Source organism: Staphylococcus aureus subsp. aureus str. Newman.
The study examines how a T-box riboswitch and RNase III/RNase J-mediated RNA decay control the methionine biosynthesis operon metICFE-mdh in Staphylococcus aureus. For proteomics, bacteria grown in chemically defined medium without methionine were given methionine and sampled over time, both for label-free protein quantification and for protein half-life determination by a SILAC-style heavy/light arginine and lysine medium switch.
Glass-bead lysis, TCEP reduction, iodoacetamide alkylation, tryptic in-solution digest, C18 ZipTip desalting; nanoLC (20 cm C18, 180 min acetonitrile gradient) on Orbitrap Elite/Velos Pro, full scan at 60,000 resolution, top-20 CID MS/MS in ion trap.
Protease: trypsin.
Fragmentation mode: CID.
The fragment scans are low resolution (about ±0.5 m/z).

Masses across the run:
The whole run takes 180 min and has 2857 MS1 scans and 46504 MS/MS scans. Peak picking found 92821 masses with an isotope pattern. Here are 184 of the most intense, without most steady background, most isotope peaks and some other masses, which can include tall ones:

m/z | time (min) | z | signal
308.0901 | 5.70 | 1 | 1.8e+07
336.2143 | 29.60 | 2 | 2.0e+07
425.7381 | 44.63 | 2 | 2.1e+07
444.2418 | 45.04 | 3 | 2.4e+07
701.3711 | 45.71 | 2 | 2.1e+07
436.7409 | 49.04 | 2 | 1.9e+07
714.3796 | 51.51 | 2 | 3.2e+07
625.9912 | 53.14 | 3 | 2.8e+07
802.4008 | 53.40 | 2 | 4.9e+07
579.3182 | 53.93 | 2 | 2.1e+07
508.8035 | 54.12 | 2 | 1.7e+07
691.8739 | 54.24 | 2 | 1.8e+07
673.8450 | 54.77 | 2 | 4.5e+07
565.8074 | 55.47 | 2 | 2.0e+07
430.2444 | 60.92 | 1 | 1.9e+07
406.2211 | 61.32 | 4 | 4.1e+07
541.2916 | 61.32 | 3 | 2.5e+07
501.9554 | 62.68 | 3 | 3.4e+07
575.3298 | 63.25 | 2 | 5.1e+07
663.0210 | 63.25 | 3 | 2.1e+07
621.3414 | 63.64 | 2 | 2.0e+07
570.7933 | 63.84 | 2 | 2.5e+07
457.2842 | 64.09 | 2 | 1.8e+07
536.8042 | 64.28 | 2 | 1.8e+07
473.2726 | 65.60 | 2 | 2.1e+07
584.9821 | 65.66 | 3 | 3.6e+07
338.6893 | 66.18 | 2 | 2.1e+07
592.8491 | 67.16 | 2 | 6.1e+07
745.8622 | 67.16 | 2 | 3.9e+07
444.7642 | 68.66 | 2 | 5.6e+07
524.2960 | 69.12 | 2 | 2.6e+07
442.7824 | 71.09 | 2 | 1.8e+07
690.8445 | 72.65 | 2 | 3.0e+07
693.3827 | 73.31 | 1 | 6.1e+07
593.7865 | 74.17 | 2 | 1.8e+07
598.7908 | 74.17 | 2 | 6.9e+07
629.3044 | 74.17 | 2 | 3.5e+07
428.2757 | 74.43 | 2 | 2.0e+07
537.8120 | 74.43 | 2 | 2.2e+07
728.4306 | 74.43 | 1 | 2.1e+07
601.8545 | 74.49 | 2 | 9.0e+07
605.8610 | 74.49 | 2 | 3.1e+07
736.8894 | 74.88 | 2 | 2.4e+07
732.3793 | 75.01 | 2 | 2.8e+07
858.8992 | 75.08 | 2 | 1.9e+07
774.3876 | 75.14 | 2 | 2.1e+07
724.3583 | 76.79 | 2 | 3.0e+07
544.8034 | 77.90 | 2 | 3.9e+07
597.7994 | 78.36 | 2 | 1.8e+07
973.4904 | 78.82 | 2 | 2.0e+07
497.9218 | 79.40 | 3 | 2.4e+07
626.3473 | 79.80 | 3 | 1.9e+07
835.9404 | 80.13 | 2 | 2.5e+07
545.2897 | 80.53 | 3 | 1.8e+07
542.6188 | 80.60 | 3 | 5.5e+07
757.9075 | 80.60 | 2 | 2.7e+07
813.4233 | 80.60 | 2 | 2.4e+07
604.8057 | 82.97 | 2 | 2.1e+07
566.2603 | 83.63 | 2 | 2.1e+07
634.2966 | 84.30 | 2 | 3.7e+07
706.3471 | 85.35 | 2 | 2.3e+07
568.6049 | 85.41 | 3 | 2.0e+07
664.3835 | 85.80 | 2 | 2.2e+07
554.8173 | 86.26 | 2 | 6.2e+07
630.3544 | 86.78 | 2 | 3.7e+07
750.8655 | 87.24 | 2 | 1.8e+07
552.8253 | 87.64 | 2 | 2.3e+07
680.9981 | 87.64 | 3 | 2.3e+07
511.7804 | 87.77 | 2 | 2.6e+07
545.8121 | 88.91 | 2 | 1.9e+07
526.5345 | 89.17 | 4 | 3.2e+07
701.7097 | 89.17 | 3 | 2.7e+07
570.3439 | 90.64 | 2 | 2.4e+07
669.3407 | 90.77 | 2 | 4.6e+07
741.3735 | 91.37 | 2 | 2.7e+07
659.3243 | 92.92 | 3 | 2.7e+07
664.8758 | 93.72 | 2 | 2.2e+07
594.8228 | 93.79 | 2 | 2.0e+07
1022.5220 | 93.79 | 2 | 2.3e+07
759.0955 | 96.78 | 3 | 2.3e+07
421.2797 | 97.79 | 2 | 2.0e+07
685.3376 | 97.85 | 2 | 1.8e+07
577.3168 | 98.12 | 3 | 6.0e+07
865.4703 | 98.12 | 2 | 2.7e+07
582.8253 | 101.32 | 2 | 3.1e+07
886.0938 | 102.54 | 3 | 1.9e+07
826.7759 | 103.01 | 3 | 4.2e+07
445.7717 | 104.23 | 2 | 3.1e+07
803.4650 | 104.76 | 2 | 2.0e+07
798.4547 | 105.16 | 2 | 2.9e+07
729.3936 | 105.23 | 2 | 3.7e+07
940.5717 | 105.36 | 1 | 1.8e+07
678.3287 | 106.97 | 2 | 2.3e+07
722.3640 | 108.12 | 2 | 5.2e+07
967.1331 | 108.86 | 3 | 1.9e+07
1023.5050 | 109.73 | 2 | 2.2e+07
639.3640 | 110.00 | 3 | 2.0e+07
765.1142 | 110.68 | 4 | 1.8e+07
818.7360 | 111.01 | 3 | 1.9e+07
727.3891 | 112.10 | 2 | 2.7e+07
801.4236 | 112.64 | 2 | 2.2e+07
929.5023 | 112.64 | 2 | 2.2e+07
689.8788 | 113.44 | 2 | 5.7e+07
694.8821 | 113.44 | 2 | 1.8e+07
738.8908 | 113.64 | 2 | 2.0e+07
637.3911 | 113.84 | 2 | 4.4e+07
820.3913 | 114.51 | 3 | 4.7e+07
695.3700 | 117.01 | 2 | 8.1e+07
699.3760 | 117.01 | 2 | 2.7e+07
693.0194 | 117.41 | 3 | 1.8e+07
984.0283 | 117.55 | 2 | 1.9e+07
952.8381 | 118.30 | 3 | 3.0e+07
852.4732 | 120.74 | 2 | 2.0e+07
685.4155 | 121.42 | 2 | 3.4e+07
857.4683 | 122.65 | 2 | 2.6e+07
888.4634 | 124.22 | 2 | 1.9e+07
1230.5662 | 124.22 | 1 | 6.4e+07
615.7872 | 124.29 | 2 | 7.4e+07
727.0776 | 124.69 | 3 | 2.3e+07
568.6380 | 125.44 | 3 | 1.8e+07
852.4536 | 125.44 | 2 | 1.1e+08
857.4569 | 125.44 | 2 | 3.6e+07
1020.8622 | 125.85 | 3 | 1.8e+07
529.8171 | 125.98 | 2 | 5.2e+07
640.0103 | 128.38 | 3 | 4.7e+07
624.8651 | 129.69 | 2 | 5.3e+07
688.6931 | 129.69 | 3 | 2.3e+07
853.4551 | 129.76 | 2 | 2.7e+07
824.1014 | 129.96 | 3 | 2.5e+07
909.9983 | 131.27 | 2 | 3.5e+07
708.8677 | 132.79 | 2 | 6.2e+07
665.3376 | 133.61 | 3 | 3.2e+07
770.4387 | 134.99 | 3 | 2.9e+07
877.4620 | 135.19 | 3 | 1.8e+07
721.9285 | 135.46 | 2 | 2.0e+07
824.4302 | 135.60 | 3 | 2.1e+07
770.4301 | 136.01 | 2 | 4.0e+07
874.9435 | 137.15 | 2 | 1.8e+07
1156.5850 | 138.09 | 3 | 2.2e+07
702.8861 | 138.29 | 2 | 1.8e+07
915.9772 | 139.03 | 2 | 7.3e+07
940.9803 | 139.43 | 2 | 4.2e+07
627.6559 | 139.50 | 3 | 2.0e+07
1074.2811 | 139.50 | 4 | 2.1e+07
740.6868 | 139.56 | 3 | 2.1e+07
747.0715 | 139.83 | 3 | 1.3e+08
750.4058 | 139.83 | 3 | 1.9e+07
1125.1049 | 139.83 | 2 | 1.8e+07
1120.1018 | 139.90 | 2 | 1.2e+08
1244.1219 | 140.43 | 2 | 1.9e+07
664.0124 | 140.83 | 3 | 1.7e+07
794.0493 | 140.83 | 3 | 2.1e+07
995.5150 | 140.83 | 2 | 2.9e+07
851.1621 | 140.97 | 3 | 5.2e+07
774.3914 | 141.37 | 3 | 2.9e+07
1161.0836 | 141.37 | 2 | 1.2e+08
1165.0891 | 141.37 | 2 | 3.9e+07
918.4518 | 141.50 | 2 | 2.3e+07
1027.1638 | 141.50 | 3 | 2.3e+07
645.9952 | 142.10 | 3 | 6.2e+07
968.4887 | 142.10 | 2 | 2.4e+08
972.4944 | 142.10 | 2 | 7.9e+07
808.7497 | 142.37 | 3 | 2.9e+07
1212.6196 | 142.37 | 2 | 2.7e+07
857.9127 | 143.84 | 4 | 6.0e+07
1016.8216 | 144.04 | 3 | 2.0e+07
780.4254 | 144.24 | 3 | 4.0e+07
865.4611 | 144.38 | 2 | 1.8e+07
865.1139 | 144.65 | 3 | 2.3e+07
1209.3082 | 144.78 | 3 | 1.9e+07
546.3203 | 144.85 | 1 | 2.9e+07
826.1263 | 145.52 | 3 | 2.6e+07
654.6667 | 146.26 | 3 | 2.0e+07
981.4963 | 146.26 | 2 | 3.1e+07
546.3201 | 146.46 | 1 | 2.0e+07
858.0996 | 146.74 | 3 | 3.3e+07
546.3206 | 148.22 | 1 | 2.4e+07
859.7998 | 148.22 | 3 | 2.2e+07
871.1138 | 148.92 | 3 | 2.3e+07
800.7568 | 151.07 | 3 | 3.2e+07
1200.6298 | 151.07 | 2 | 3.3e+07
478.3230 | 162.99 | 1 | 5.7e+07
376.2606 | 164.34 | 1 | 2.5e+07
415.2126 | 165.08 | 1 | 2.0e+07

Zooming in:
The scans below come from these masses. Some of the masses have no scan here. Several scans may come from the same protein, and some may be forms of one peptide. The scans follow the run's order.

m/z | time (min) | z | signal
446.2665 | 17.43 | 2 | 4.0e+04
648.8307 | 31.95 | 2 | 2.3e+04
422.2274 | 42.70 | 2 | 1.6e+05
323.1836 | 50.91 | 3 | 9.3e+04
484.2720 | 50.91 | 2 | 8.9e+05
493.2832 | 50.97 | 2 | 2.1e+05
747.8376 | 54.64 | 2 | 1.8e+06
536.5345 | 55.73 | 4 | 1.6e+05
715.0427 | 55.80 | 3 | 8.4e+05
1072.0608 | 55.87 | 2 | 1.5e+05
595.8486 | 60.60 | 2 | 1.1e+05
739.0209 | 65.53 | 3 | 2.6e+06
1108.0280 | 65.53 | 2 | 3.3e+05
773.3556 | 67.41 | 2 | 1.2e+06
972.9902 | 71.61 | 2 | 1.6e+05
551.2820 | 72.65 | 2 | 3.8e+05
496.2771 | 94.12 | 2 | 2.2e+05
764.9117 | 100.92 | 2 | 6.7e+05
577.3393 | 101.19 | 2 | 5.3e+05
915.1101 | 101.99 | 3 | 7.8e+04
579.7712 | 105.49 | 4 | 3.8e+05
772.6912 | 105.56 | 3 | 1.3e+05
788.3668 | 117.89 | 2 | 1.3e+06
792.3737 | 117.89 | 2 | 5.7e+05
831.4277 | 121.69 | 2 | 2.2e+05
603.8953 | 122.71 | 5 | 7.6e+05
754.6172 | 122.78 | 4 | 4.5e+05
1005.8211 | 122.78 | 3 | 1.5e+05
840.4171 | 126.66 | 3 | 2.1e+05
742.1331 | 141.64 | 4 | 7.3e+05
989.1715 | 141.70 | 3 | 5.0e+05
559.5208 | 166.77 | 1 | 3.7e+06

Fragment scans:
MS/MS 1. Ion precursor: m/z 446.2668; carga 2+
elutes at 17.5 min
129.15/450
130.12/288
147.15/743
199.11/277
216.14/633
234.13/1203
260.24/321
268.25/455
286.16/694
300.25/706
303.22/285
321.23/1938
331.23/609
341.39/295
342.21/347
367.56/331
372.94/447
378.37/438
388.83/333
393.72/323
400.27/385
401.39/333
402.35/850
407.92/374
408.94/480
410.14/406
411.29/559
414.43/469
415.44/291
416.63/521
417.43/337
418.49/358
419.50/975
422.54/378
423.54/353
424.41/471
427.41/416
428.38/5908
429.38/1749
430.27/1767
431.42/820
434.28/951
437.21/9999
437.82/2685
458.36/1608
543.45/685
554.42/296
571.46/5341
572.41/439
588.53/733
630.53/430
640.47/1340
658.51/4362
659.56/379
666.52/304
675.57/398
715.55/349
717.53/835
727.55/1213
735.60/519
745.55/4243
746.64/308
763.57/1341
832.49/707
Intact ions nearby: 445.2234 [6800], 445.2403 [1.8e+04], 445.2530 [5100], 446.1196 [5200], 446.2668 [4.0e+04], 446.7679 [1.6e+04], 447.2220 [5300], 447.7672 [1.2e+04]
Sequence: RSTILSSK
Confidence: 99%
From: Riboflavin synthase (ribB, A0A0H3KH68)
Interpreted peaks: {"y1+": 147.15, "y2+": 234.13, "y3+": 321.23, "y4+": 434.28, "b4+": 458.36, "b5+": 571.46, "b6+": 658.51, "b7+": 745.55, "y3-H2O+": 303.22, "b5-NH3+": 554.42, "b6-H2O+": 640.47, "b7-H2O+": 727.55, "a5+": 543.45, "a7+ or y7-H2O+": 717.53, "precursor-H2O++": 437.21, "b5+ 13C": 572.41, "b6+ 13C": 659.56, "b7+ 13C": 746.64}

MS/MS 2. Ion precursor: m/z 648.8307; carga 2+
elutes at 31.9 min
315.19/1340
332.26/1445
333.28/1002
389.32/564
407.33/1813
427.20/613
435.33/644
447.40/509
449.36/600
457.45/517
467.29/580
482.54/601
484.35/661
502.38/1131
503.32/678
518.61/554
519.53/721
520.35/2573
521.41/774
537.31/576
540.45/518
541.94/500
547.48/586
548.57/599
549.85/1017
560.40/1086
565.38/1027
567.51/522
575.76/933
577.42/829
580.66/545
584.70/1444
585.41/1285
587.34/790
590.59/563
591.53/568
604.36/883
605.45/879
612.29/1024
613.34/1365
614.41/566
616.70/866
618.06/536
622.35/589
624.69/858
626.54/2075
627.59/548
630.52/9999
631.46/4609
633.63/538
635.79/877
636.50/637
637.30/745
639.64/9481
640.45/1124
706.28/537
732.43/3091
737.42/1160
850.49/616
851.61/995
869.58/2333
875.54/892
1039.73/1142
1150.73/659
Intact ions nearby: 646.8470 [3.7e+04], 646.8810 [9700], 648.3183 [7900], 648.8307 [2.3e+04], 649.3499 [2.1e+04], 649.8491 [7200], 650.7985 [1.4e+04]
Sequence: [Carbamidomethyl]-AEGLHGDITQAK
Confidence: 70%
From: DEAD-box ATP-dependent RNA helicase CshA (cshA, Q99SH6), if the peptide is right
Interpreted peaks: {"y4+": 447.40, "y5+": 560.40, "y7+": 732.43, "y8+": 869.58, "y8++": 435.33, "y10+": 1039.73, "y10++": 520.35, "b3+": 315.19, "b5+": 565.38, "b6+": 622.35, "b7+": 737.42, "b8+": 850.49, "y8-H2O+": 851.61, "b5-H2O+": 547.48, "b6-H2O+": 604.36, "a5+": 537.31, "precursor-H2O++": 639.64}

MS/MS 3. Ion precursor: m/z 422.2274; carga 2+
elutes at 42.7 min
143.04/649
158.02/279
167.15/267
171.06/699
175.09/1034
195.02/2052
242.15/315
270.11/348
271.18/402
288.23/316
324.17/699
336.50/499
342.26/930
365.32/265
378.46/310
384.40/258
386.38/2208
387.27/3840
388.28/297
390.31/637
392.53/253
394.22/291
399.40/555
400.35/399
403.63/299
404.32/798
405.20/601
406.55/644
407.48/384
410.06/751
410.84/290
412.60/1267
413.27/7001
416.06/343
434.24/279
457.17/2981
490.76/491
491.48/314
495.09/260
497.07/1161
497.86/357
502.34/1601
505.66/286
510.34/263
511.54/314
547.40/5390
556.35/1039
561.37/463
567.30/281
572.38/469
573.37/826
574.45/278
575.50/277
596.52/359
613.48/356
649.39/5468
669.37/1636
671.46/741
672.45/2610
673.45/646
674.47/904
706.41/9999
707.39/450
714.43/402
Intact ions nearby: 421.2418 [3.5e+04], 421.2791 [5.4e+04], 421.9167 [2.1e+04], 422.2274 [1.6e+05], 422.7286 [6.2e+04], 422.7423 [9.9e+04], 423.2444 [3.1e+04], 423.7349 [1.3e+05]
Sequence: HGFDVIR
Confidence: 99%
From: Hydrolase (NWMN_1210, A0A0H3KG67)
Interpreted peaks: {"y1+": 175.09, "y2+": 288.23, "y3+": 387.27, "y4+": 502.34, "y5+": 649.39, "y6+": 706.41, "b2+": 195.02, "b3+": 342.26, "b4+": 457.17, "b5+": 556.35, "b6+": 669.37, "y2-NH3+": 271.18, "b3-H2O+": 324.17, "a2+": 167.15, "precursor-H2O++": 413.27, "y3+ 13C": 388.28, "y6+ 13C": 707.39}

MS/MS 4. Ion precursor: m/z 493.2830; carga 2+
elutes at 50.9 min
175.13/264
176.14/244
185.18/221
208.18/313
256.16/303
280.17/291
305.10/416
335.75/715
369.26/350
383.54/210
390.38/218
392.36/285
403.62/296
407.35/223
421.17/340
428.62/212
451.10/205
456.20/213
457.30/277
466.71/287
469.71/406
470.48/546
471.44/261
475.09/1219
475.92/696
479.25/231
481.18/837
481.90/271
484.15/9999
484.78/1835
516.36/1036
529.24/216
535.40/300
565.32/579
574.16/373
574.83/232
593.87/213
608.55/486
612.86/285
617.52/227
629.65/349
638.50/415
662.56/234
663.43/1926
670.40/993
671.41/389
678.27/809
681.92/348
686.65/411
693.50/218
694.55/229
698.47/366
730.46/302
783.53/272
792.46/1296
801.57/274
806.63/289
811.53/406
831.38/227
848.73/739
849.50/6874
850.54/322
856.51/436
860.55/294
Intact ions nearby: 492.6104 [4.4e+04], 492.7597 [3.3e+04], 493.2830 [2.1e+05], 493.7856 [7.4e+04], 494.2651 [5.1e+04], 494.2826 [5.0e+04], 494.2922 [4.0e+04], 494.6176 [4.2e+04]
Sequence: K[Label:13C(6)15N(2)]GEFFIAR[Label:13C(6)15N(4)]
Confidence: 99%
From: UPF0637 protein NWMN_0972 (NWMN_0972, A6QFW2) (or a close relative)
Interpreted peaks: {"y1+": 185.18, "y2+": 256.16, "y3+": 369.26, "y4+": 516.36, "y5+": 663.43, "y6+": 792.46, "y7+": 849.50, "b6+": 730.46, "b7+": 801.57, "b7-H2O+": 783.53, "precursor-H2O++": 484.15, "y7+ 13C": 850.54}

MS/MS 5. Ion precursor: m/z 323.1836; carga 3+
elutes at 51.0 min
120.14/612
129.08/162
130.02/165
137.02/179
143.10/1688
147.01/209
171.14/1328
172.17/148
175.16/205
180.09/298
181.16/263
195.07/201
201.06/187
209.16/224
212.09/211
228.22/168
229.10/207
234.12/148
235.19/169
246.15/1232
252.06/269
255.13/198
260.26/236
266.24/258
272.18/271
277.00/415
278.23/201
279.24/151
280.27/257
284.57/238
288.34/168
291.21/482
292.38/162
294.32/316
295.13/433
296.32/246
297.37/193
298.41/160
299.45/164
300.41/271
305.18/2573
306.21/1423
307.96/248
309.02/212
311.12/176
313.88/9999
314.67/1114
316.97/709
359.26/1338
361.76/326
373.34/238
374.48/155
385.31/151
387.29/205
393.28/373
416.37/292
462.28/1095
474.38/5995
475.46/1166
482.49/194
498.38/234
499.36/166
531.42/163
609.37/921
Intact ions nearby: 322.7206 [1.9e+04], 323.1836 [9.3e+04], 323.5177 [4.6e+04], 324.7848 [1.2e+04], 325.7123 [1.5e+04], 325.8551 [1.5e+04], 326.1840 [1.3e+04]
Sequence: KGEFFIAR
Confidence: 95%
From: UPF0637 protein NWMN_0972 (NWMN_0972, A6QFW2) (or a close relative)
Interpreted peaks: {"y1+": 175.16, "y2+": 246.15, "y3+": 359.26, "b4+": 462.28, "b5+": 609.37, "b5++": 305.18, "b6++": 361.76, "y2-NH3+": 229.10, "Imm-F": 120.14}

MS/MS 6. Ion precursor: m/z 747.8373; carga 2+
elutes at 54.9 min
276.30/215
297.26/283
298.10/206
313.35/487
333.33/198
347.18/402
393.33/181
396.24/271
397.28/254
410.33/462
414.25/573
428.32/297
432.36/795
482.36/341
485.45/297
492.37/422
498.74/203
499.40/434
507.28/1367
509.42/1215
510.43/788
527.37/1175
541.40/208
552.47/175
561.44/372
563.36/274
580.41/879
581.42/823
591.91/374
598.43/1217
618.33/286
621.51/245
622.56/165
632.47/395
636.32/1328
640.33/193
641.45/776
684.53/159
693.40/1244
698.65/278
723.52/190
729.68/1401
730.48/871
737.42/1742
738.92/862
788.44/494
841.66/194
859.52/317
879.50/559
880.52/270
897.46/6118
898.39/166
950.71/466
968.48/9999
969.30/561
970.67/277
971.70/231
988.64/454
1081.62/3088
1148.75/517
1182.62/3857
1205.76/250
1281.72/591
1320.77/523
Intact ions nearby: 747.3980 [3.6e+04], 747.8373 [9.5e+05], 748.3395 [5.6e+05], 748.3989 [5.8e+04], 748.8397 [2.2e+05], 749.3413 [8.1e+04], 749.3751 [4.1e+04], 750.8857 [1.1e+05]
Sequence: VNVTLAC[Carbamidomethyl]TEC[Carbamidomethyl]GDR
Confidence: 99%
From: Large ribosomal subunit protein bL33C (rpmG3, A6QH94) (or a close relative)
Interpreted peaks: {"y3+": 347.18, "y4+": 507.28, "y5+": 636.32, "y6+": 737.42, "y7+": 897.46, "y8+": 968.48, "y9+": 1081.62, "y9++": 541.40, "y10+": 1182.62, "y10++": 591.91, "y11+": 1281.72, "y11++": 641.45, "b3+": 313.35, "b4+": 414.25, "b5+": 527.37, "b6+": 598.43, "b8+": 859.52, "b9+": 988.64, "b10+": 1148.75, "b11+": 1205.76, "b12+": 1320.77, "y5-H2O+": 618.33, "y7-H2O+": 879.50, "b5-H2O+": 509.42, "b6-H2O+": 580.41, "b9-H2O+": 970.67, "a5+": 499.40, "precursor-H2O++": 738.92, "y7-H2O+ 13C": 880.52, "y7+ 13C": 898.39, "y8+ 13C": 969.30}

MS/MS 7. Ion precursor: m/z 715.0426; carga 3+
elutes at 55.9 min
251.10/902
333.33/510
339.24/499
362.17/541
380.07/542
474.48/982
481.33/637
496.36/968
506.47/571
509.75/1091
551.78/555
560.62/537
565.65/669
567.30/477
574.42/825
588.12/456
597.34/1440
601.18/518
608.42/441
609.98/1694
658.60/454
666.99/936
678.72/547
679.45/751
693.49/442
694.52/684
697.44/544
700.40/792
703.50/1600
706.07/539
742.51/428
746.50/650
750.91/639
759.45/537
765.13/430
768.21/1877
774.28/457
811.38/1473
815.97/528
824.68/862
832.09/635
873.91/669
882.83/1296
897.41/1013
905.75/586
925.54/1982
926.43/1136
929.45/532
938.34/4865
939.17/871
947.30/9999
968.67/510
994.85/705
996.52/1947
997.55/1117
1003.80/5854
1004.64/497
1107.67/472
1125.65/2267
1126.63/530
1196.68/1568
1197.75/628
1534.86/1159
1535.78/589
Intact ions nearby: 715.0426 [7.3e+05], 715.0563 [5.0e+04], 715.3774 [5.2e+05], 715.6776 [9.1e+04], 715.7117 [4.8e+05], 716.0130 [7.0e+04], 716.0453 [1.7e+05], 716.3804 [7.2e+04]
Sequence: HIETKPQLAEANTLTYGTR
Confidence: 99%
From: 6-phosphogluconate dehydrogenase, decarboxylating (NWMN_2201, A0A0H3KID5)
Interpreted peaks: {"y3+": 333.33, "y4+": 496.36, "y5+": 597.34, "y7+": 811.38, "y8+": 925.54, "y9+": 996.52, "y10+": 1125.65, "y11+": 1196.68, "y14+": 1534.86, "y14++": 768.21, "y15++": 832.09, "y16++": 882.83, "y17++": 947.30, "y18++": 1003.80, "b2+": 251.10, "b4+": 481.33, "b8++": 474.48, "b9++": 509.75, "b10++": 574.42, "b11++": 609.98, "b12++": 666.99, "b15++": 824.68, "y6-NH3+": 693.49, "y10-H2O+": 1107.67, "b3-H2O+": 362.17, "b14-H2O++": 765.13, "b16-H2O++ or b16-NH3++": 897.41, "y17-H2O++ or y17-NH3++": 938.34, "y8+ 13C": 926.43, "y9+ 13C": 997.55, "y10+ 13C": 1126.63, "y11+ 13C": 1197.75, "y14+ 13C": 1535.78}

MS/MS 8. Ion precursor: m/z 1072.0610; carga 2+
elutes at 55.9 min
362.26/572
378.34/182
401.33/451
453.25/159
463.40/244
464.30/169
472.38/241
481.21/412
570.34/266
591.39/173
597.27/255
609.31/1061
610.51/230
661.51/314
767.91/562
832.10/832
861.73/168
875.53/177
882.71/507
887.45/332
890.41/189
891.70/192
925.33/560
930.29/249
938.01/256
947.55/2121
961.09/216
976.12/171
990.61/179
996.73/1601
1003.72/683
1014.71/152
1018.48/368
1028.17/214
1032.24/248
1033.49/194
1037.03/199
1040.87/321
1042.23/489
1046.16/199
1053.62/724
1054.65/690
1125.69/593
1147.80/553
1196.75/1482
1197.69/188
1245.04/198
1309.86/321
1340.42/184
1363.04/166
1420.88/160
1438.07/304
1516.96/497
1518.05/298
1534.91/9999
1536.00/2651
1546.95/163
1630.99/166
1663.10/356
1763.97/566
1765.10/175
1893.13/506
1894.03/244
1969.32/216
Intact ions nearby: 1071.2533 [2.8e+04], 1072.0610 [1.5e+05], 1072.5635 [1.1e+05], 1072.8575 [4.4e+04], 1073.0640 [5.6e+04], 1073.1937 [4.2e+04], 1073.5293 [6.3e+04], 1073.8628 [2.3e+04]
The same neutral mass as scan 7, in a different charge state and at about the same time. The peaks in common include that scan's y9+, y10+, y11+, y14+, y14++, y15++, y16++ and y18++.
Sequence: HIETKPQLAEANTLTYGTR
Confidence: 99%
From: 6-phosphogluconate dehydrogenase, decarboxylating (NWMN_2201, A0A0H3KID5)
Interpreted peaks: {"y5+": 597.27, "y9+": 996.73, "y10+": 1125.69, "y11+": 1196.75, "y12+": 1309.86, "y14+": 1534.91, "y14++": 767.91, "y15+": 1663.10, "y15++": 832.10, "y16+": 1763.97, "y16++": 882.71, "y17+": 1893.13, "y18++": 1003.72, "b4+": 481.21, "b5+": 609.31, "b8+": 947.55, "b10+": 1147.80, "b14+": 1546.95, "b18+": 1969.32, "y14-H2O+": 1516.96, "b3-H2O+": 362.26, "b4-H2O+": 463.40, "b5-H2O+": 591.39, "y11+ 13C": 1197.69, "y14-H2O+ 13C": 1518.05, "y14+ 13C": 1536.00, "y16+ 13C": 1765.10, "y17+ 13C": 1894.03}

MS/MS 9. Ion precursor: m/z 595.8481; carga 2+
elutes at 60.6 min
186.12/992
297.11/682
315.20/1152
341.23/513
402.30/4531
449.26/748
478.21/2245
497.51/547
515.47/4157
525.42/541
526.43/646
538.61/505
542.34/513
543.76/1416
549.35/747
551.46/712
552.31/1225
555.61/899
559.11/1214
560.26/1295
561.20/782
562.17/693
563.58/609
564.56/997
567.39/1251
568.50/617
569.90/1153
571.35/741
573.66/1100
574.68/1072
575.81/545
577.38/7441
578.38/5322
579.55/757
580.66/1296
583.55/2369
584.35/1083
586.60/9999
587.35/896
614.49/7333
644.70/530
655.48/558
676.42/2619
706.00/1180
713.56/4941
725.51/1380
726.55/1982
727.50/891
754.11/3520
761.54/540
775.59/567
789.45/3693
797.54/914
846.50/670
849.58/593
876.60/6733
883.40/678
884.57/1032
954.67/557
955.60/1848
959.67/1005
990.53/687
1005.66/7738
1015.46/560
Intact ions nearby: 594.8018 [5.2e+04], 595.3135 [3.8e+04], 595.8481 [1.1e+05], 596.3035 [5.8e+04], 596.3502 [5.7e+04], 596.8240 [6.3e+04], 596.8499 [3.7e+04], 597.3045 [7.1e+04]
Sequence: GKEYVVIGLGR
Confidence: 99%
From: Uncharacterized protein (NWMN_0954, A0A0H3K7D4)
Interpreted peaks: {"y4+": 402.30, "y5+": 515.47, "y6+": 614.49, "y7+": 713.56, "y8+": 876.60, "y9+": 1005.66, "y10++": 567.39, "b2+": 186.12, "b3+": 315.20, "b4+": 478.21, "b5+": 577.38, "b6+": 676.42, "b7+": 789.45, "b8+": 846.50, "b9+": 959.67, "b3-H2O+": 297.11, "b5-NH3+": 560.26, "a5+": 549.35, "a7+": 761.54, "precursor-H2O++": 586.60}

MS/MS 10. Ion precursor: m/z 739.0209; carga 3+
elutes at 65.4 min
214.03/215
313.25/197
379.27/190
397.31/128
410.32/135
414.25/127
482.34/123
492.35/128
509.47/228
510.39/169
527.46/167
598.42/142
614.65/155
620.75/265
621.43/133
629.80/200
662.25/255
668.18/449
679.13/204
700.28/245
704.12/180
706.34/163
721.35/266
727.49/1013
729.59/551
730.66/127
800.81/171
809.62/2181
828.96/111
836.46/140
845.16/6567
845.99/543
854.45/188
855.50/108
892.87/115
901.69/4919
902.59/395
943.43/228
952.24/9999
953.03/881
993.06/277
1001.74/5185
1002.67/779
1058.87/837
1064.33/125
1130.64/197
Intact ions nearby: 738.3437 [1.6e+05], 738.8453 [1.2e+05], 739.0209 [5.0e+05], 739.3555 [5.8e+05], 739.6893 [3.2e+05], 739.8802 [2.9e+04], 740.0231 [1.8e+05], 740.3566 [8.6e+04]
Relative to scan 6, the neutral mass is about 720.38 Da heavier. Moved by the same mass, divided by the ion's charge: scan 6's y9++ to 901.69 (y15++ here), y10++ to 952.24 (y16++ here), y11++ to 1001.74 (y17++ here).
Sequence: VNVTLAC[Carbamidomethyl]TEC[Carbamidomethyl]GDRNYITTK
Confidence: 99%
From: Large ribosomal subunit protein bL33C (rpmG3, A6QH94) (or a close relative)
Interpreted peaks: {"y11++": 679.13, "y12++": 729.59, "y13++": 809.62, "y14++": 845.16, "y15++": 901.69, "y16++": 952.24, "y17++": 1001.74, "y17+++": 668.18, "y18++": 1058.87, "b2+": 214.03, "y6-H2O+": 721.35, "b5-H2O+": 509.47}

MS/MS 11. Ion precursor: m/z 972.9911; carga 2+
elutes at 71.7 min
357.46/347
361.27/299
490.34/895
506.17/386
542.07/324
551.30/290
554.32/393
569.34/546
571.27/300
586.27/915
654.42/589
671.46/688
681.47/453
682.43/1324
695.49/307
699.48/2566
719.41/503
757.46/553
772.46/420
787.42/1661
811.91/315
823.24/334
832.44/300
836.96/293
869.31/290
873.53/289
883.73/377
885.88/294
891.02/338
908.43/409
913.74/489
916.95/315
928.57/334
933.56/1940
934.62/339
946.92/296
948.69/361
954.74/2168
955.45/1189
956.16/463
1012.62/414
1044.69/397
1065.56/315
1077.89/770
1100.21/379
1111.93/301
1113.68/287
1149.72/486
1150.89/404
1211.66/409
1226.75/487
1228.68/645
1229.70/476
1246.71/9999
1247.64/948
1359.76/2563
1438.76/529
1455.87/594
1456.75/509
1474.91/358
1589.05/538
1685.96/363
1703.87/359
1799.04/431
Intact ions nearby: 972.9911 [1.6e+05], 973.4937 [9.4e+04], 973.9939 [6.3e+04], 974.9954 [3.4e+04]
Sequence: KIDNDLPSETLNDETIK
Confidence: 99%
From: Acetyltransferase (NWMN_2455, A0A0H3KIZ0)
Interpreted peaks: {"y3+": 361.27, "y4+": 490.34, "y6+": 719.41, "y7+": 832.44, "y8+": 933.56, "y10+": 1149.72, "y11+": 1246.71, "y12+": 1359.76, "y13+": 1474.91, "y15+": 1703.87, "b5+": 586.27, "b6+": 699.48, "b9+": 1012.62, "b10+": 1113.68, "b11+": 1226.75, "b13+": 1455.87, "y9-H2O+": 1044.69, "y11-H2O+": 1228.68, "b5-NH3+": 569.34, "b6-H2O+": 681.47, "b6-NH3+": 682.43, "b13-NH3+": 1438.76, "y8+ 13C": 934.62, "y10+ 13C": 1150.89, "y11+ 13C": 1247.64}

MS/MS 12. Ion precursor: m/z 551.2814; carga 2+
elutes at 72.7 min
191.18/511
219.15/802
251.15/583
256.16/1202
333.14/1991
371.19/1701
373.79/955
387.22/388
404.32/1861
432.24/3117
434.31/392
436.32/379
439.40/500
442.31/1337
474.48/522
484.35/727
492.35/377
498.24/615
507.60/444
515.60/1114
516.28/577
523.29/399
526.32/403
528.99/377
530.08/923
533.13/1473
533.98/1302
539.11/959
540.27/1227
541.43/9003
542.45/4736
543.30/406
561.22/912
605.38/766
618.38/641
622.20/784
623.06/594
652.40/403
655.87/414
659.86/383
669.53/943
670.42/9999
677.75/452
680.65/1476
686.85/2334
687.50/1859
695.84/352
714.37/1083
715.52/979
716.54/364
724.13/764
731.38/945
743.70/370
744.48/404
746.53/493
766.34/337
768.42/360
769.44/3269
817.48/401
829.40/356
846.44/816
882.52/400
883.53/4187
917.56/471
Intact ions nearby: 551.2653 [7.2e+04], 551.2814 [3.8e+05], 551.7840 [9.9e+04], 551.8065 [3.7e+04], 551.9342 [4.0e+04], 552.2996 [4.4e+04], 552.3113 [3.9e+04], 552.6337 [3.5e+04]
Sequence: AFNVEGLDAR[Label:13C(6)15N(4)]
Confidence: 99%
From: UPF0637 protein NWMN_0972 (NWMN_0972, A6QFW2) (or a close relative)
Interpreted peaks: {"y2+": 256.16, "y3+": 371.19, "y4+": 484.35, "y5+": 541.43, "y6+": 670.42, "y7+": 769.44, "y8+": 883.53, "y8++": 442.31, "b2+": 219.15, "b3+": 333.14, "b4+": 432.24, "b5+": 561.22, "b6+": 618.38, "b7+": 731.38, "b8+": 846.44, "b9+": 917.56, "y5-H2O+": 523.29, "y6-H2O+": 652.40, "b7-NH3+": 714.37, "b8-NH3+": 829.40, "a2+": 191.18, "a4+": 404.32}

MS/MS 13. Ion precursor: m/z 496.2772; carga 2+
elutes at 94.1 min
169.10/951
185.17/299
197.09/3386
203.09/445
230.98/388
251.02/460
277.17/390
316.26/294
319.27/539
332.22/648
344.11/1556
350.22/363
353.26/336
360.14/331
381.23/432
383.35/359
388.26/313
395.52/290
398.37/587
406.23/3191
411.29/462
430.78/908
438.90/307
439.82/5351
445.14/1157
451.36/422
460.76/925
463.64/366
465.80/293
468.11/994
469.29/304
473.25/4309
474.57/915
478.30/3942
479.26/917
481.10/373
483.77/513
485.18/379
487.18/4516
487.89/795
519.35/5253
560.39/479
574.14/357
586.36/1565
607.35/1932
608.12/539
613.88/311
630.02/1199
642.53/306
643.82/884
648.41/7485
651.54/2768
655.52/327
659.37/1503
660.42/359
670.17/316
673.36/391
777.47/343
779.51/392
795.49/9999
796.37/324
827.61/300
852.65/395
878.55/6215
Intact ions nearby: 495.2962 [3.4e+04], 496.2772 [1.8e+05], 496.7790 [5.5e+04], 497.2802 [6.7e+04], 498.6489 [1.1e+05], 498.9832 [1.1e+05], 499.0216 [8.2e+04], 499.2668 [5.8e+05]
Sequence: [Delta:H(2)C(2)]-LGFELSTAK
Confidence: 70%
From: 6-phosphogluconate dehydrogenase, decarboxylating (NWMN_2201, A0A0H3KID5), if the peptide is right
Interpreted peaks: {"y3+": 319.27, "y4+": 406.23, "y5+": 519.35, "y6+": 648.41, "y7+": 795.49, "b2+": 197.09, "b3+": 344.11, "b4+": 473.25, "b5+": 586.36, "b6+": 673.36, "y4-H2O+": 388.26, "y7-H2O+": 777.47, "a2+": 169.10, "a3+": 316.26, "precursor-H2O++": 487.18, "y7+ 13C": 796.37}

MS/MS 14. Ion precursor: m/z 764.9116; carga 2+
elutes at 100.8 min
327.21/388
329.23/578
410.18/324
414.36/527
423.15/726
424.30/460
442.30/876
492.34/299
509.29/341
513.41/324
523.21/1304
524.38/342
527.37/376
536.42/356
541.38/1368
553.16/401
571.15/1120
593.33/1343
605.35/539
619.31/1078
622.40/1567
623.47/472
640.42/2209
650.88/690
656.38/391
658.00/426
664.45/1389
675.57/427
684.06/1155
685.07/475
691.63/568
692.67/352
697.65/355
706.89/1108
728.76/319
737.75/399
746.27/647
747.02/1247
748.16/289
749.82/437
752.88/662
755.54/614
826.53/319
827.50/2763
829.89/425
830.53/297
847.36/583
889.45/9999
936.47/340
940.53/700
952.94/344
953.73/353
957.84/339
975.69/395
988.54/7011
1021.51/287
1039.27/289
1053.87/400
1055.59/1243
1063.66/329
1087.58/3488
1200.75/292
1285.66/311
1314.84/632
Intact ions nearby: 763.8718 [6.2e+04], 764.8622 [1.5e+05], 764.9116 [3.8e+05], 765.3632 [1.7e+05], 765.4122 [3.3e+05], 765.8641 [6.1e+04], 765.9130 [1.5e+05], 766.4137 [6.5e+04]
Sequence: unknown

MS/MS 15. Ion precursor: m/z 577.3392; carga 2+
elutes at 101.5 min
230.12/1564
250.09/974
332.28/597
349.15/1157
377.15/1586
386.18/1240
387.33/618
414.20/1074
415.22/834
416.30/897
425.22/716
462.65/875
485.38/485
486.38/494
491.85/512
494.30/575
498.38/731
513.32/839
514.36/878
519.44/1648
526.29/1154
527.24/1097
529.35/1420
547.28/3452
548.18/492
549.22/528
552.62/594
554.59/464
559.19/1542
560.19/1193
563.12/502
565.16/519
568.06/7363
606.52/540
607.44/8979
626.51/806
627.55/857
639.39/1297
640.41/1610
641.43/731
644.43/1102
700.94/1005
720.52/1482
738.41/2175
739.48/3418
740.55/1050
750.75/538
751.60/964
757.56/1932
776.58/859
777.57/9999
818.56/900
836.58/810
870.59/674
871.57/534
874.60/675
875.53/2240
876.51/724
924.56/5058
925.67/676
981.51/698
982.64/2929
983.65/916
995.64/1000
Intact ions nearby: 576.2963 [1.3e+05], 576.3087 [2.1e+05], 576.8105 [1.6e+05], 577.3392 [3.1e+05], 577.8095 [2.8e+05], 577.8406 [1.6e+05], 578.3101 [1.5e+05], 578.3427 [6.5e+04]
Sequence: TGAFGIPLIEK[Label:13C(6)15N(2)]
Confidence: 99%
From: DEAD-box ATP-dependent RNA helicase CshA (cshA, Q99SH6)
Interpreted peaks: {"y5+": 607.44, "y6+": 720.52, "y7+": 777.57, "y8+": 924.56, "y9+": 995.64, "y9++": 498.38, "b3+": 230.12, "b4+": 377.15, "b6+": 547.28, "b7+": 644.43, "b8+": 757.56, "b9+": 870.59, "b5-H2O+": 416.30, "b6-H2O+": 529.35, "b8-H2O+": 739.48, "b10-H2O+": 981.51, "a4+": 349.15, "precursor-H2O++": 568.06, "b6+ 13C": 548.18, "b8-H2O+ 13C": 740.55, "y8+ 13C": 925.67}

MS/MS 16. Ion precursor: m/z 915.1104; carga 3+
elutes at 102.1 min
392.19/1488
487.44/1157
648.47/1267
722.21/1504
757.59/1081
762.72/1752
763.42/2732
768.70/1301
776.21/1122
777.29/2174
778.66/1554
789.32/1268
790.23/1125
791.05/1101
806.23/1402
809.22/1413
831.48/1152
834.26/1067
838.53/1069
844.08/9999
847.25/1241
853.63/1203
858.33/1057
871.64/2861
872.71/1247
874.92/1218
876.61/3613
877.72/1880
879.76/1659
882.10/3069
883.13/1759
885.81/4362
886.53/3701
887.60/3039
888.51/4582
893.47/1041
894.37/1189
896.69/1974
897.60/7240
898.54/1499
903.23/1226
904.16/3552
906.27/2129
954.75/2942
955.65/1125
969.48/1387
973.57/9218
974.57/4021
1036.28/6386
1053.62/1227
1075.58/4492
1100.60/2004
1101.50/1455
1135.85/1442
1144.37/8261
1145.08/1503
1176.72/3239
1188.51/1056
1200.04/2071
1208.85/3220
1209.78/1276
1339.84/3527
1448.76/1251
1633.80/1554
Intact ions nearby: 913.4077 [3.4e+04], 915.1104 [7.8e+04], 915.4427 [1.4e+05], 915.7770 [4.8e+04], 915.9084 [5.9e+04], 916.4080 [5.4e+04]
Sequence: VDLESEYTNHLFANHPSAVIAMER
Confidence: 99%
From: Uncharacterized protein (NWMN_0079, A0A0H3K5L3)
Interpreted peaks: {"y7+": 789.32, "y8+": 876.61, "y9+": 973.57, "y9++": 487.44, "y12++": 648.47, "y13++": 722.21, "y14++": 778.66, "y15++": 847.25, "y16++": 904.16, "y17++": 954.75, "y18++": 1036.28, "y19++": 1100.60, "y20++": 1144.37, "y20+++": 763.42, "y21++": 1208.85, "y21+++": 806.23, "y22+++": 844.08, "y23+++": 882.10, "b10+": 1188.51, "b12+": 1448.76, "b14+": 1633.80, "b15++": 885.81, "y8+ 13C": 877.72, "y9+ 13C": 974.57}

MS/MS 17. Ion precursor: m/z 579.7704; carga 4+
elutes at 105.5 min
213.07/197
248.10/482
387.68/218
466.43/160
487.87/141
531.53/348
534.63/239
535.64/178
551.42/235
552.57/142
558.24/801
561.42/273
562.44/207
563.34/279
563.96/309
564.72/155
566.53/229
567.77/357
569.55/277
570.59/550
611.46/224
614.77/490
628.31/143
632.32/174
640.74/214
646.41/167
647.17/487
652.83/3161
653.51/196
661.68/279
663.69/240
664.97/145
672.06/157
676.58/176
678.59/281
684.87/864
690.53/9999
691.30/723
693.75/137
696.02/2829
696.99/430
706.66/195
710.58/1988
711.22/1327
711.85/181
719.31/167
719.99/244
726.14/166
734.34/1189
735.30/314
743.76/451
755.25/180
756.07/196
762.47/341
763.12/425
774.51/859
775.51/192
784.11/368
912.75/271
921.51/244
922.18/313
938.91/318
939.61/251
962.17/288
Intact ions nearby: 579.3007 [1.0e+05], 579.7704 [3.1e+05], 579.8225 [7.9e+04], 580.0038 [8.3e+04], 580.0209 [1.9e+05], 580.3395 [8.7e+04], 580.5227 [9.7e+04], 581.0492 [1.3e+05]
Sequence: SC[Carbamidomethyl]LNDC[Carbamidomethyl]YDKVSSIYDHLVK
Confidence: 99%
From: 6-phosphogluconate dehydrogenase, decarboxylating (NWMN_2201, A0A0H3KID5)
Interpreted peaks: {"y5+": 611.46, "y6+": 774.51, "y9++": 531.53, "y13++": 784.11, "y15++": 921.51, "y16+++": 652.83, "y17+++": 690.53, "b2+": 248.10, "y6+ 13C": 775.51}

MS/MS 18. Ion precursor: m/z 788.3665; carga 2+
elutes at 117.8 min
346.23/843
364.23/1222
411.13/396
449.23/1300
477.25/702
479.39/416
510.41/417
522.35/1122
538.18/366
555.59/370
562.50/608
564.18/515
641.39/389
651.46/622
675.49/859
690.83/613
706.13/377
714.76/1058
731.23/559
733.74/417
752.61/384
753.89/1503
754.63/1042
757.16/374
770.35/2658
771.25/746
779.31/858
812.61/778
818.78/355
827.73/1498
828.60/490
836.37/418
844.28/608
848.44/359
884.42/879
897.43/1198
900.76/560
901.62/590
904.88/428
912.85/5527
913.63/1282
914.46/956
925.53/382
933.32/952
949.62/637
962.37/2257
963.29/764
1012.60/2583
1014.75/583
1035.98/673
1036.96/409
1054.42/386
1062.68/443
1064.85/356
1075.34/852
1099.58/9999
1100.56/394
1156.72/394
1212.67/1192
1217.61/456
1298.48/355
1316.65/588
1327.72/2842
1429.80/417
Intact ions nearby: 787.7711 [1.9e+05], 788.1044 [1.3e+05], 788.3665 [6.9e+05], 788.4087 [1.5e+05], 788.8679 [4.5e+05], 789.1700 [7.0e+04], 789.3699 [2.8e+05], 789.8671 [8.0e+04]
Sequence: FTDISDDMEYVLK
Confidence: 99%
From: 6-phosphogluconate dehydrogenase, decarboxylating (NWMN_2201, A0A0H3KID5)
Interpreted peaks: {"y4+": 522.35, "y5+": 651.46, "y7+": 897.43, "y8+": 1012.60, "y9+": 1099.58, "y10+": 1212.67, "y11+": 1327.72, "y12++": 714.76, "b3+": 364.23, "b4+": 477.25, "b8+": 925.53, "b9+": 1054.42, "b10+": 1217.61, "b11+": 1316.65, "b12+": 1429.80, "b3-H2O+": 346.23, "a4+ or y7++": 449.23, "precursor-H2O++": 779.31, "y9+ 13C": 1100.56}

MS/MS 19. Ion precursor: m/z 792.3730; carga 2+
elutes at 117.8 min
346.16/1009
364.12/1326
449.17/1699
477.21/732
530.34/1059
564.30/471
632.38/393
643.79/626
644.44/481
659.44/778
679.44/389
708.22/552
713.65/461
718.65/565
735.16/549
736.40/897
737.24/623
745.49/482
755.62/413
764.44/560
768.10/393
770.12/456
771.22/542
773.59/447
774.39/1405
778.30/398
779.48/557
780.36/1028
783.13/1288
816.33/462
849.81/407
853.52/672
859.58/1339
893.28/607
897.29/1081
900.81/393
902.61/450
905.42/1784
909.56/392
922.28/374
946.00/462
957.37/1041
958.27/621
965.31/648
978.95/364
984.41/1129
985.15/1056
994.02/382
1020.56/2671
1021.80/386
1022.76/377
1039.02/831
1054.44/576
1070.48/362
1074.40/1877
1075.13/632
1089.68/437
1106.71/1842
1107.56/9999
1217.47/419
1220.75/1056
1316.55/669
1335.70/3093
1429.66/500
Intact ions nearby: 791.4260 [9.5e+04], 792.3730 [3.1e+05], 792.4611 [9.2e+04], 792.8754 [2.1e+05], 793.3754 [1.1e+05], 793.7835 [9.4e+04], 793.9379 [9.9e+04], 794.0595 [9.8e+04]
Against scan 18, this peptide measures about 8.01 Da heavier. Shared peaks include that scan's b3+, b4+, b9+, b10+, b11+ and b12+. Shifted by that mass: scan 18's y4+ to 530.34, y5+ to 659.44, y7+ to 905.42, y8+ to 1020.56, y9+ to 1107.56.
Sequence: FTDISDDMEYVLK[Label:13C(6)15N(2)]
Confidence: 99%
From: 6-phosphogluconate dehydrogenase, decarboxylating (NWMN_2201, A0A0H3KID5)
Interpreted peaks: {"y4+": 530.34, "y5+": 659.44, "y7+": 905.42, "y8+": 1020.56, "y9+": 1107.56, "y10+": 1220.75, "y11+": 1335.70, "b3+": 364.12, "b4+": 477.21, "b5+": 564.30, "b6+": 679.44, "b9+": 1054.44, "b10+": 1217.47, "b11+": 1316.55, "b12+": 1429.66, "b3-H2O+": 346.16, "a4+": 449.17}

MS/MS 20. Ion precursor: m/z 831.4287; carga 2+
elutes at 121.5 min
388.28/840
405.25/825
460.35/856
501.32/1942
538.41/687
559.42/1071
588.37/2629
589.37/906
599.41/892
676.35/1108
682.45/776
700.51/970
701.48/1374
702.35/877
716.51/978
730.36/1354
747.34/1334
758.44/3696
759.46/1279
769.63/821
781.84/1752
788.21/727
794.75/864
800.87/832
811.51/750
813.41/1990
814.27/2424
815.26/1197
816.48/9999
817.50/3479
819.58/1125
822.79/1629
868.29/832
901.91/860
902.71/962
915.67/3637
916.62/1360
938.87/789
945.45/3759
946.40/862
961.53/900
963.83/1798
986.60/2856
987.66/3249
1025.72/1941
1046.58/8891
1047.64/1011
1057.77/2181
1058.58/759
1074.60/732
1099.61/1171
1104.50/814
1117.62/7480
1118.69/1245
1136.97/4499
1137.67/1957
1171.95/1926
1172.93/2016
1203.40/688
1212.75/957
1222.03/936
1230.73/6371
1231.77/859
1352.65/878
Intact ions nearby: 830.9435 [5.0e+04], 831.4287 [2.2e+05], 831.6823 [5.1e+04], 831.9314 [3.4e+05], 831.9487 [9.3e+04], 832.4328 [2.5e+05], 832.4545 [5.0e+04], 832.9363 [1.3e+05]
Sequence: VDFENAAVDLSLNVR
Confidence: 99%
From: 6-phosphogluconate dehydrogenase, decarboxylating (NWMN_2201, A0A0H3KID5)
Interpreted peaks: {"y3+": 388.28, "y4+": 501.32, "y5+": 588.37, "y6+": 701.48, "y7+": 816.48, "y8+": 915.67, "y9+": 986.60, "y10+": 1057.77, "b6+": 676.35, "b7+": 747.34, "b9+": 961.53, "b10+": 1074.60, "b7-NH3+": 730.36, "y5+ 13C": 589.37, "y7+ 13C": 817.50, "y8+ 13C": 916.62, "y10+ 13C": 1058.58}

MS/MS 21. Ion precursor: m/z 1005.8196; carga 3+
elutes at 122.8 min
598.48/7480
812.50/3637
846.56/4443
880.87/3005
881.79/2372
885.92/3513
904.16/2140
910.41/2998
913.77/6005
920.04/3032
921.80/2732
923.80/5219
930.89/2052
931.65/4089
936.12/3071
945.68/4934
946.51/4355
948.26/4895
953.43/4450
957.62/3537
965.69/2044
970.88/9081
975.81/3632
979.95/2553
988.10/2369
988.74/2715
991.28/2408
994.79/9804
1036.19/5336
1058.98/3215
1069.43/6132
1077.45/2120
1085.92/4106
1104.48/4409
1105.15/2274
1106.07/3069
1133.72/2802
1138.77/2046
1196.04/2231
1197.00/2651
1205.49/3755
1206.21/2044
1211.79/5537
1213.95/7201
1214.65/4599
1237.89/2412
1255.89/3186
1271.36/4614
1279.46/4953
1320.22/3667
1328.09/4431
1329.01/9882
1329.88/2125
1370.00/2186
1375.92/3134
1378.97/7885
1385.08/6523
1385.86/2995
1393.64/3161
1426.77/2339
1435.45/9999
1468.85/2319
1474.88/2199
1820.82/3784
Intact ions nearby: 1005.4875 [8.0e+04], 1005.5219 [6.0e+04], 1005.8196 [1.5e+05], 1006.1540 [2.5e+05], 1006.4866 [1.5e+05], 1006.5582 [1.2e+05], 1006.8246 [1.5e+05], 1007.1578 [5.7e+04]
Against scan 17, the neutral mass is about 699.38 Da heavier. Shifted by that mass, divided by the ion's charge: that scan's y9++ to 880.87 (y15++ here), y13++ to 1133.72 (y19++ here), y15++ to 1271.36 (y21++ here), y16+++ to 885.92 (y22+++ here), y17+++ to 923.80 (y23+++ here).
Sequence: SC[Carbamidomethyl]LNDC[Carbamidomethyl]YDKVSSIYDHLVKEESLIK
Confidence: 99%
From: 6-phosphogluconate dehydrogenase, decarboxylating (NWMN_2201, A0A0H3KID5)
Interpreted peaks: {"y7+": 846.56, "y8+": 945.68, "y9+": 1058.98, "y10+": 1196.04, "y10++": 598.48, "y15++": 880.87, "y16++": 930.89, "y17++": 994.79, "y19++": 1133.72, "y20++": 1213.95, "y21++": 1271.36, "y22++": 1328.09, "y22+++": 885.92, "y23++": 1385.08, "y23+++": 923.80, "b15+": 1820.82, "b17++": 1036.19, "b18++": 1085.92, "b23++": 1378.97, "b24++": 1435.45, "y16-H2O++": 921.80, "b23-H2O++": 1370.00}

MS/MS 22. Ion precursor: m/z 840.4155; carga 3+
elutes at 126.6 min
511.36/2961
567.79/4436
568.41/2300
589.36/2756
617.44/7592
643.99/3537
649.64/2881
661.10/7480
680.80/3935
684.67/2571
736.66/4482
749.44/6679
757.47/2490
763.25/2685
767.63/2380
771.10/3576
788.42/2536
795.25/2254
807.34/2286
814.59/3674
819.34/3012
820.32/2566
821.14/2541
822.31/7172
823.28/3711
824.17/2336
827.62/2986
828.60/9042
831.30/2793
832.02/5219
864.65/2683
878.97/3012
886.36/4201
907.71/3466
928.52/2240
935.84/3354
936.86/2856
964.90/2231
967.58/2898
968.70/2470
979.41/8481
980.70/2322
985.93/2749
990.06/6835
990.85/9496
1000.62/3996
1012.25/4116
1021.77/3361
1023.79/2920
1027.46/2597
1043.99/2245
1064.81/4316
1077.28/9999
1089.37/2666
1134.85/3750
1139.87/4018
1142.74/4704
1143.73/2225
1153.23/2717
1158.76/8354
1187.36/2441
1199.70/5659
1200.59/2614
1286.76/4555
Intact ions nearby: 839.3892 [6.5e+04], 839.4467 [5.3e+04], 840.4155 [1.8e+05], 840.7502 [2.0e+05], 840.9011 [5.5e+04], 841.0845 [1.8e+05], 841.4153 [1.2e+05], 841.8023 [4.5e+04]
Sequence: MLNHAMPILLVSGYDDPLGDYGK
Confidence: 99%
From: Hydrolase (NWMN_1210, A0A0H3KG67)
Interpreted peaks: {"y7+": 749.44, "y8+": 864.65, "y9+": 979.41, "y10+": 1142.74, "y11+": 1199.70, "y12+": 1286.76, "y12++": 643.99, "b9+": 1021.77, "b9++": 511.36, "b10+": 1134.85, "b11++": 617.44, "b12++": 661.10, "b14++": 771.10, "b15++": 828.60, "b16++": 886.36, "b20++": 1077.28, "b21++": 1158.76, "b22++": 1187.36, "y13-H2O++": 684.67, "y10+ 13C": 1143.73, "y11+ 13C": 1200.59}

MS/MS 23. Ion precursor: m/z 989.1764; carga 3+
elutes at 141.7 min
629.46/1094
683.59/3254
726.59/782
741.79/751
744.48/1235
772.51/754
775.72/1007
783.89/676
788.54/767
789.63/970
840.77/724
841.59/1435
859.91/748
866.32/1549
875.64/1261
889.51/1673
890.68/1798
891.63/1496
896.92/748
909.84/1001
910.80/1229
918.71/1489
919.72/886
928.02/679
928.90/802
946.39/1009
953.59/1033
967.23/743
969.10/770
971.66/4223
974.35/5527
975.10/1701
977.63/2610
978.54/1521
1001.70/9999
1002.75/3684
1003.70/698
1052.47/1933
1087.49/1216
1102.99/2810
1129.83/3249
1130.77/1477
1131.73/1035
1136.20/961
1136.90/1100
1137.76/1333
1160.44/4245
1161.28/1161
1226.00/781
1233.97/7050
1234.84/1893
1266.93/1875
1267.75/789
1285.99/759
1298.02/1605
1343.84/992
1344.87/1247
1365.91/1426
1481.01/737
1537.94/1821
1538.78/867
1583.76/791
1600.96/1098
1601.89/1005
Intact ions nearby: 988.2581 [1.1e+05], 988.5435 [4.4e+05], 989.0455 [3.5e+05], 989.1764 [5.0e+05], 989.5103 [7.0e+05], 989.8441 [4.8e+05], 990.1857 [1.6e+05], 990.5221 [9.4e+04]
Sequence: ELEKFDTFTNFLDVHQPELAIVFGR
Confidence: 99%
From: DEAD-box ATP-dependent RNA helicase CshA (cshA, Q99SH6)
Interpreted peaks: {"y7+": 775.72, "y9+": 1001.70, "y10+": 1129.83, "y11+": 1266.93, "y12+": 1365.91, "y12++": 683.59, "y13+": 1481.01, "y16++": 928.02, "y18++": 1052.47, "y19++": 1102.99, "y20++": 1160.44, "y21++": 1233.97, "y22++": 1298.02, "b13+": 1600.96, "y14-H2O++": 788.54, "b5-H2O+": 629.46, "b6-H2O+": 744.48, "b13-NH3+": 1583.76, "b14-H2O++": 841.59, "b16-H2O++": 974.35, "y9+ 13C": 1002.75, "y10+ 13C": 1130.77, "y11+ 13C": 1267.75, "b13+ 13C": 1601.89}

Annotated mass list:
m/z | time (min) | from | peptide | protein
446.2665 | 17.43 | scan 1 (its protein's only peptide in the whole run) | RSTILSSK | ribB (rests on one peptide)
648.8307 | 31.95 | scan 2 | [Carbamidomethyl]-AEGLHGDITQAK (uncertain) | cshA, if the peptide is right
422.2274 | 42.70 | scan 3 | HGFDVIR | Hydrolase (A0A0H3KG67)
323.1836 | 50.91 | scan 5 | KGEFFIAR | NWMN_0972 (or a close relative)
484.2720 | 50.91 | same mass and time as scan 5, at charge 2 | KGEFFIAR | NWMN_0972 (or a close relative)
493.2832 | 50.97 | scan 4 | K[Label:13C(6)15N(2)]GEFFIAR[Label:13C(6)15N(4)] | NWMN_0972 (or a close relative)
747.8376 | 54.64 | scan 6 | VNVTLAC[Carbamidomethyl]TEC[Carbamidomethyl]GDR | rpmG3 (or a close relative)
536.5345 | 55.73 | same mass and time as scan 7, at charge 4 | HIETKPQLAEANTLTYGTR | 6-phosphogluconate dehydrogenase, decarboxylating (A0A0H3KID5)
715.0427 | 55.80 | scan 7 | HIETKPQLAEANTLTYGTR | 6-phosphogluconate dehydrogenase, decarboxylating (A0A0H3KID5)
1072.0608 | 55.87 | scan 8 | HIETKPQLAEANTLTYGTR | 6-phosphogluconate dehydrogenase, decarboxylating (A0A0H3KID5)
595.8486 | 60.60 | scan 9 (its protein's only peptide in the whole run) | GKEYVVIGLGR | Uncharacterized protein (A0A0H3K7D4) (rests on one peptide)
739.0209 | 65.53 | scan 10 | VNVTLAC[Carbamidomethyl]TEC[Carbamidomethyl]GDRNYITTK | rpmG3 (or a close relative)
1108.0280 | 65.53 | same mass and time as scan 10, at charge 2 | VNVTLAC[Carbamidomethyl]TEC[Carbamidomethyl]GDRNYITTK | rpmG3 (or a close relative)
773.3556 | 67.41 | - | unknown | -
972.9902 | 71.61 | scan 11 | KIDNDLPSETLNDETIK | Acetyltransferase (A0A0H3KIZ0)
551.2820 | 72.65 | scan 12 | AFNVEGLDAR[Label:13C(6)15N(4)] | NWMN_0972 (or a close relative)
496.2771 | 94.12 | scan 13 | [Delta:H(2)C(2)]-LGFELSTAK (uncertain) | 6-phosphogluconate dehydrogenase, decarboxylating (A0A0H3KID5), if the peptide is right
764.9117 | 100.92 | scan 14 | unknown | -
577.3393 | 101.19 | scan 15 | TGAFGIPLIEK[Label:13C(6)15N(2)] | cshA
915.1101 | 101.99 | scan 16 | VDLESEYTNHLFANHPSAVIAMER | Uncharacterized protein (A0A0H3K5L3)
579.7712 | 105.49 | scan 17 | SC[Carbamidomethyl]LNDC[Carbamidomethyl]YDKVSSIYDHLVK | 6-phosphogluconate dehydrogenase, decarboxylating (A0A0H3KID5)
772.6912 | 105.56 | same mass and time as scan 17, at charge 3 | SC[Carbamidomethyl]LNDC[Carbamidomethyl]YDKVSSIYDHLVK | 6-phosphogluconate dehydrogenase, decarboxylating (A0A0H3KID5)
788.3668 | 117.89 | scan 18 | FTDISDDMEYVLK | 6-phosphogluconate dehydrogenase, decarboxylating (A0A0H3KID5)
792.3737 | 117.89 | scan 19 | FTDISDDMEYVLK[Label:13C(6)15N(2)] | 6-phosphogluconate dehydrogenase, decarboxylating (A0A0H3KID5)
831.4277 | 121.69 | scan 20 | VDFENAAVDLSLNVR | 6-phosphogluconate dehydrogenase, decarboxylating (A0A0H3KID5)
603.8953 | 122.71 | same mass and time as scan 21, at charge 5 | SC[Carbamidomethyl]LNDC[Carbamidomethyl]YDKVSSIYDHLVKEESLIK | 6-phosphogluconate dehydrogenase, decarboxylating (A0A0H3KID5)
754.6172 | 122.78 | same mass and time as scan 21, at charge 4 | SC[Carbamidomethyl]LNDC[Carbamidomethyl]YDKVSSIYDHLVKEESLIK | 6-phosphogluconate dehydrogenase, decarboxylating (A0A0H3KID5)
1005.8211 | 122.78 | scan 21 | SC[Carbamidomethyl]LNDC[Carbamidomethyl]YDKVSSIYDHLVKEESLIK | 6-phosphogluconate dehydrogenase, decarboxylating (A0A0H3KID5)
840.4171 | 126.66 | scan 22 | MLNHAMPILLVSGYDDPLGDYGK | Hydrolase (A0A0H3KG67)
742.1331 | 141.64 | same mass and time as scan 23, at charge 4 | ELEKFDTFTNFLDVHQPELAIVFGR | cshA
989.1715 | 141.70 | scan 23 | ELEKFDTFTNFLDVHQPELAIVFGR | cshA
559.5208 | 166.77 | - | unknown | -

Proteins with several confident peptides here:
- Scans 3 and 22: 2 peptides of Hydrolase (NWMN_1210, A0A0H3KG67). These scans cover residues 54-60 and 230-252 of its 304 residues.
- Scans 4, 5 and 12: 2 peptides of UPF0637 protein NWMN_0972 (NWMN_0972, A6QFW2). These scans cover residues 13-22 and 165-172 of its 204 residues. Each could also come from a close relative.
- Scans 6 and 10: 2 peptides of Large ribosomal subunit protein bL33C (rpmG3, A6QH94). These scans cover residues 3-21 of its 49 residues. Each could also come from a close relative.
- Scans 7, 8, 17, 18, 19, 20 and 21: 5 peptides of 6-phosphogluconate dehydrogenase, decarboxylating (NWMN_2201, A0A0H3KID5). These scans cover residues 60-72, 124-157 and 167-191 of its 360 residues. Scan 13 may belong here too.
- Scans 15 and 23: 2 peptides of DEAD-box ATP-dependent RNA helicase CshA (cshA, Q99SH6). These scans cover residues 53-63 and 224-248 of its 506 residues. Scan 2 may belong here too.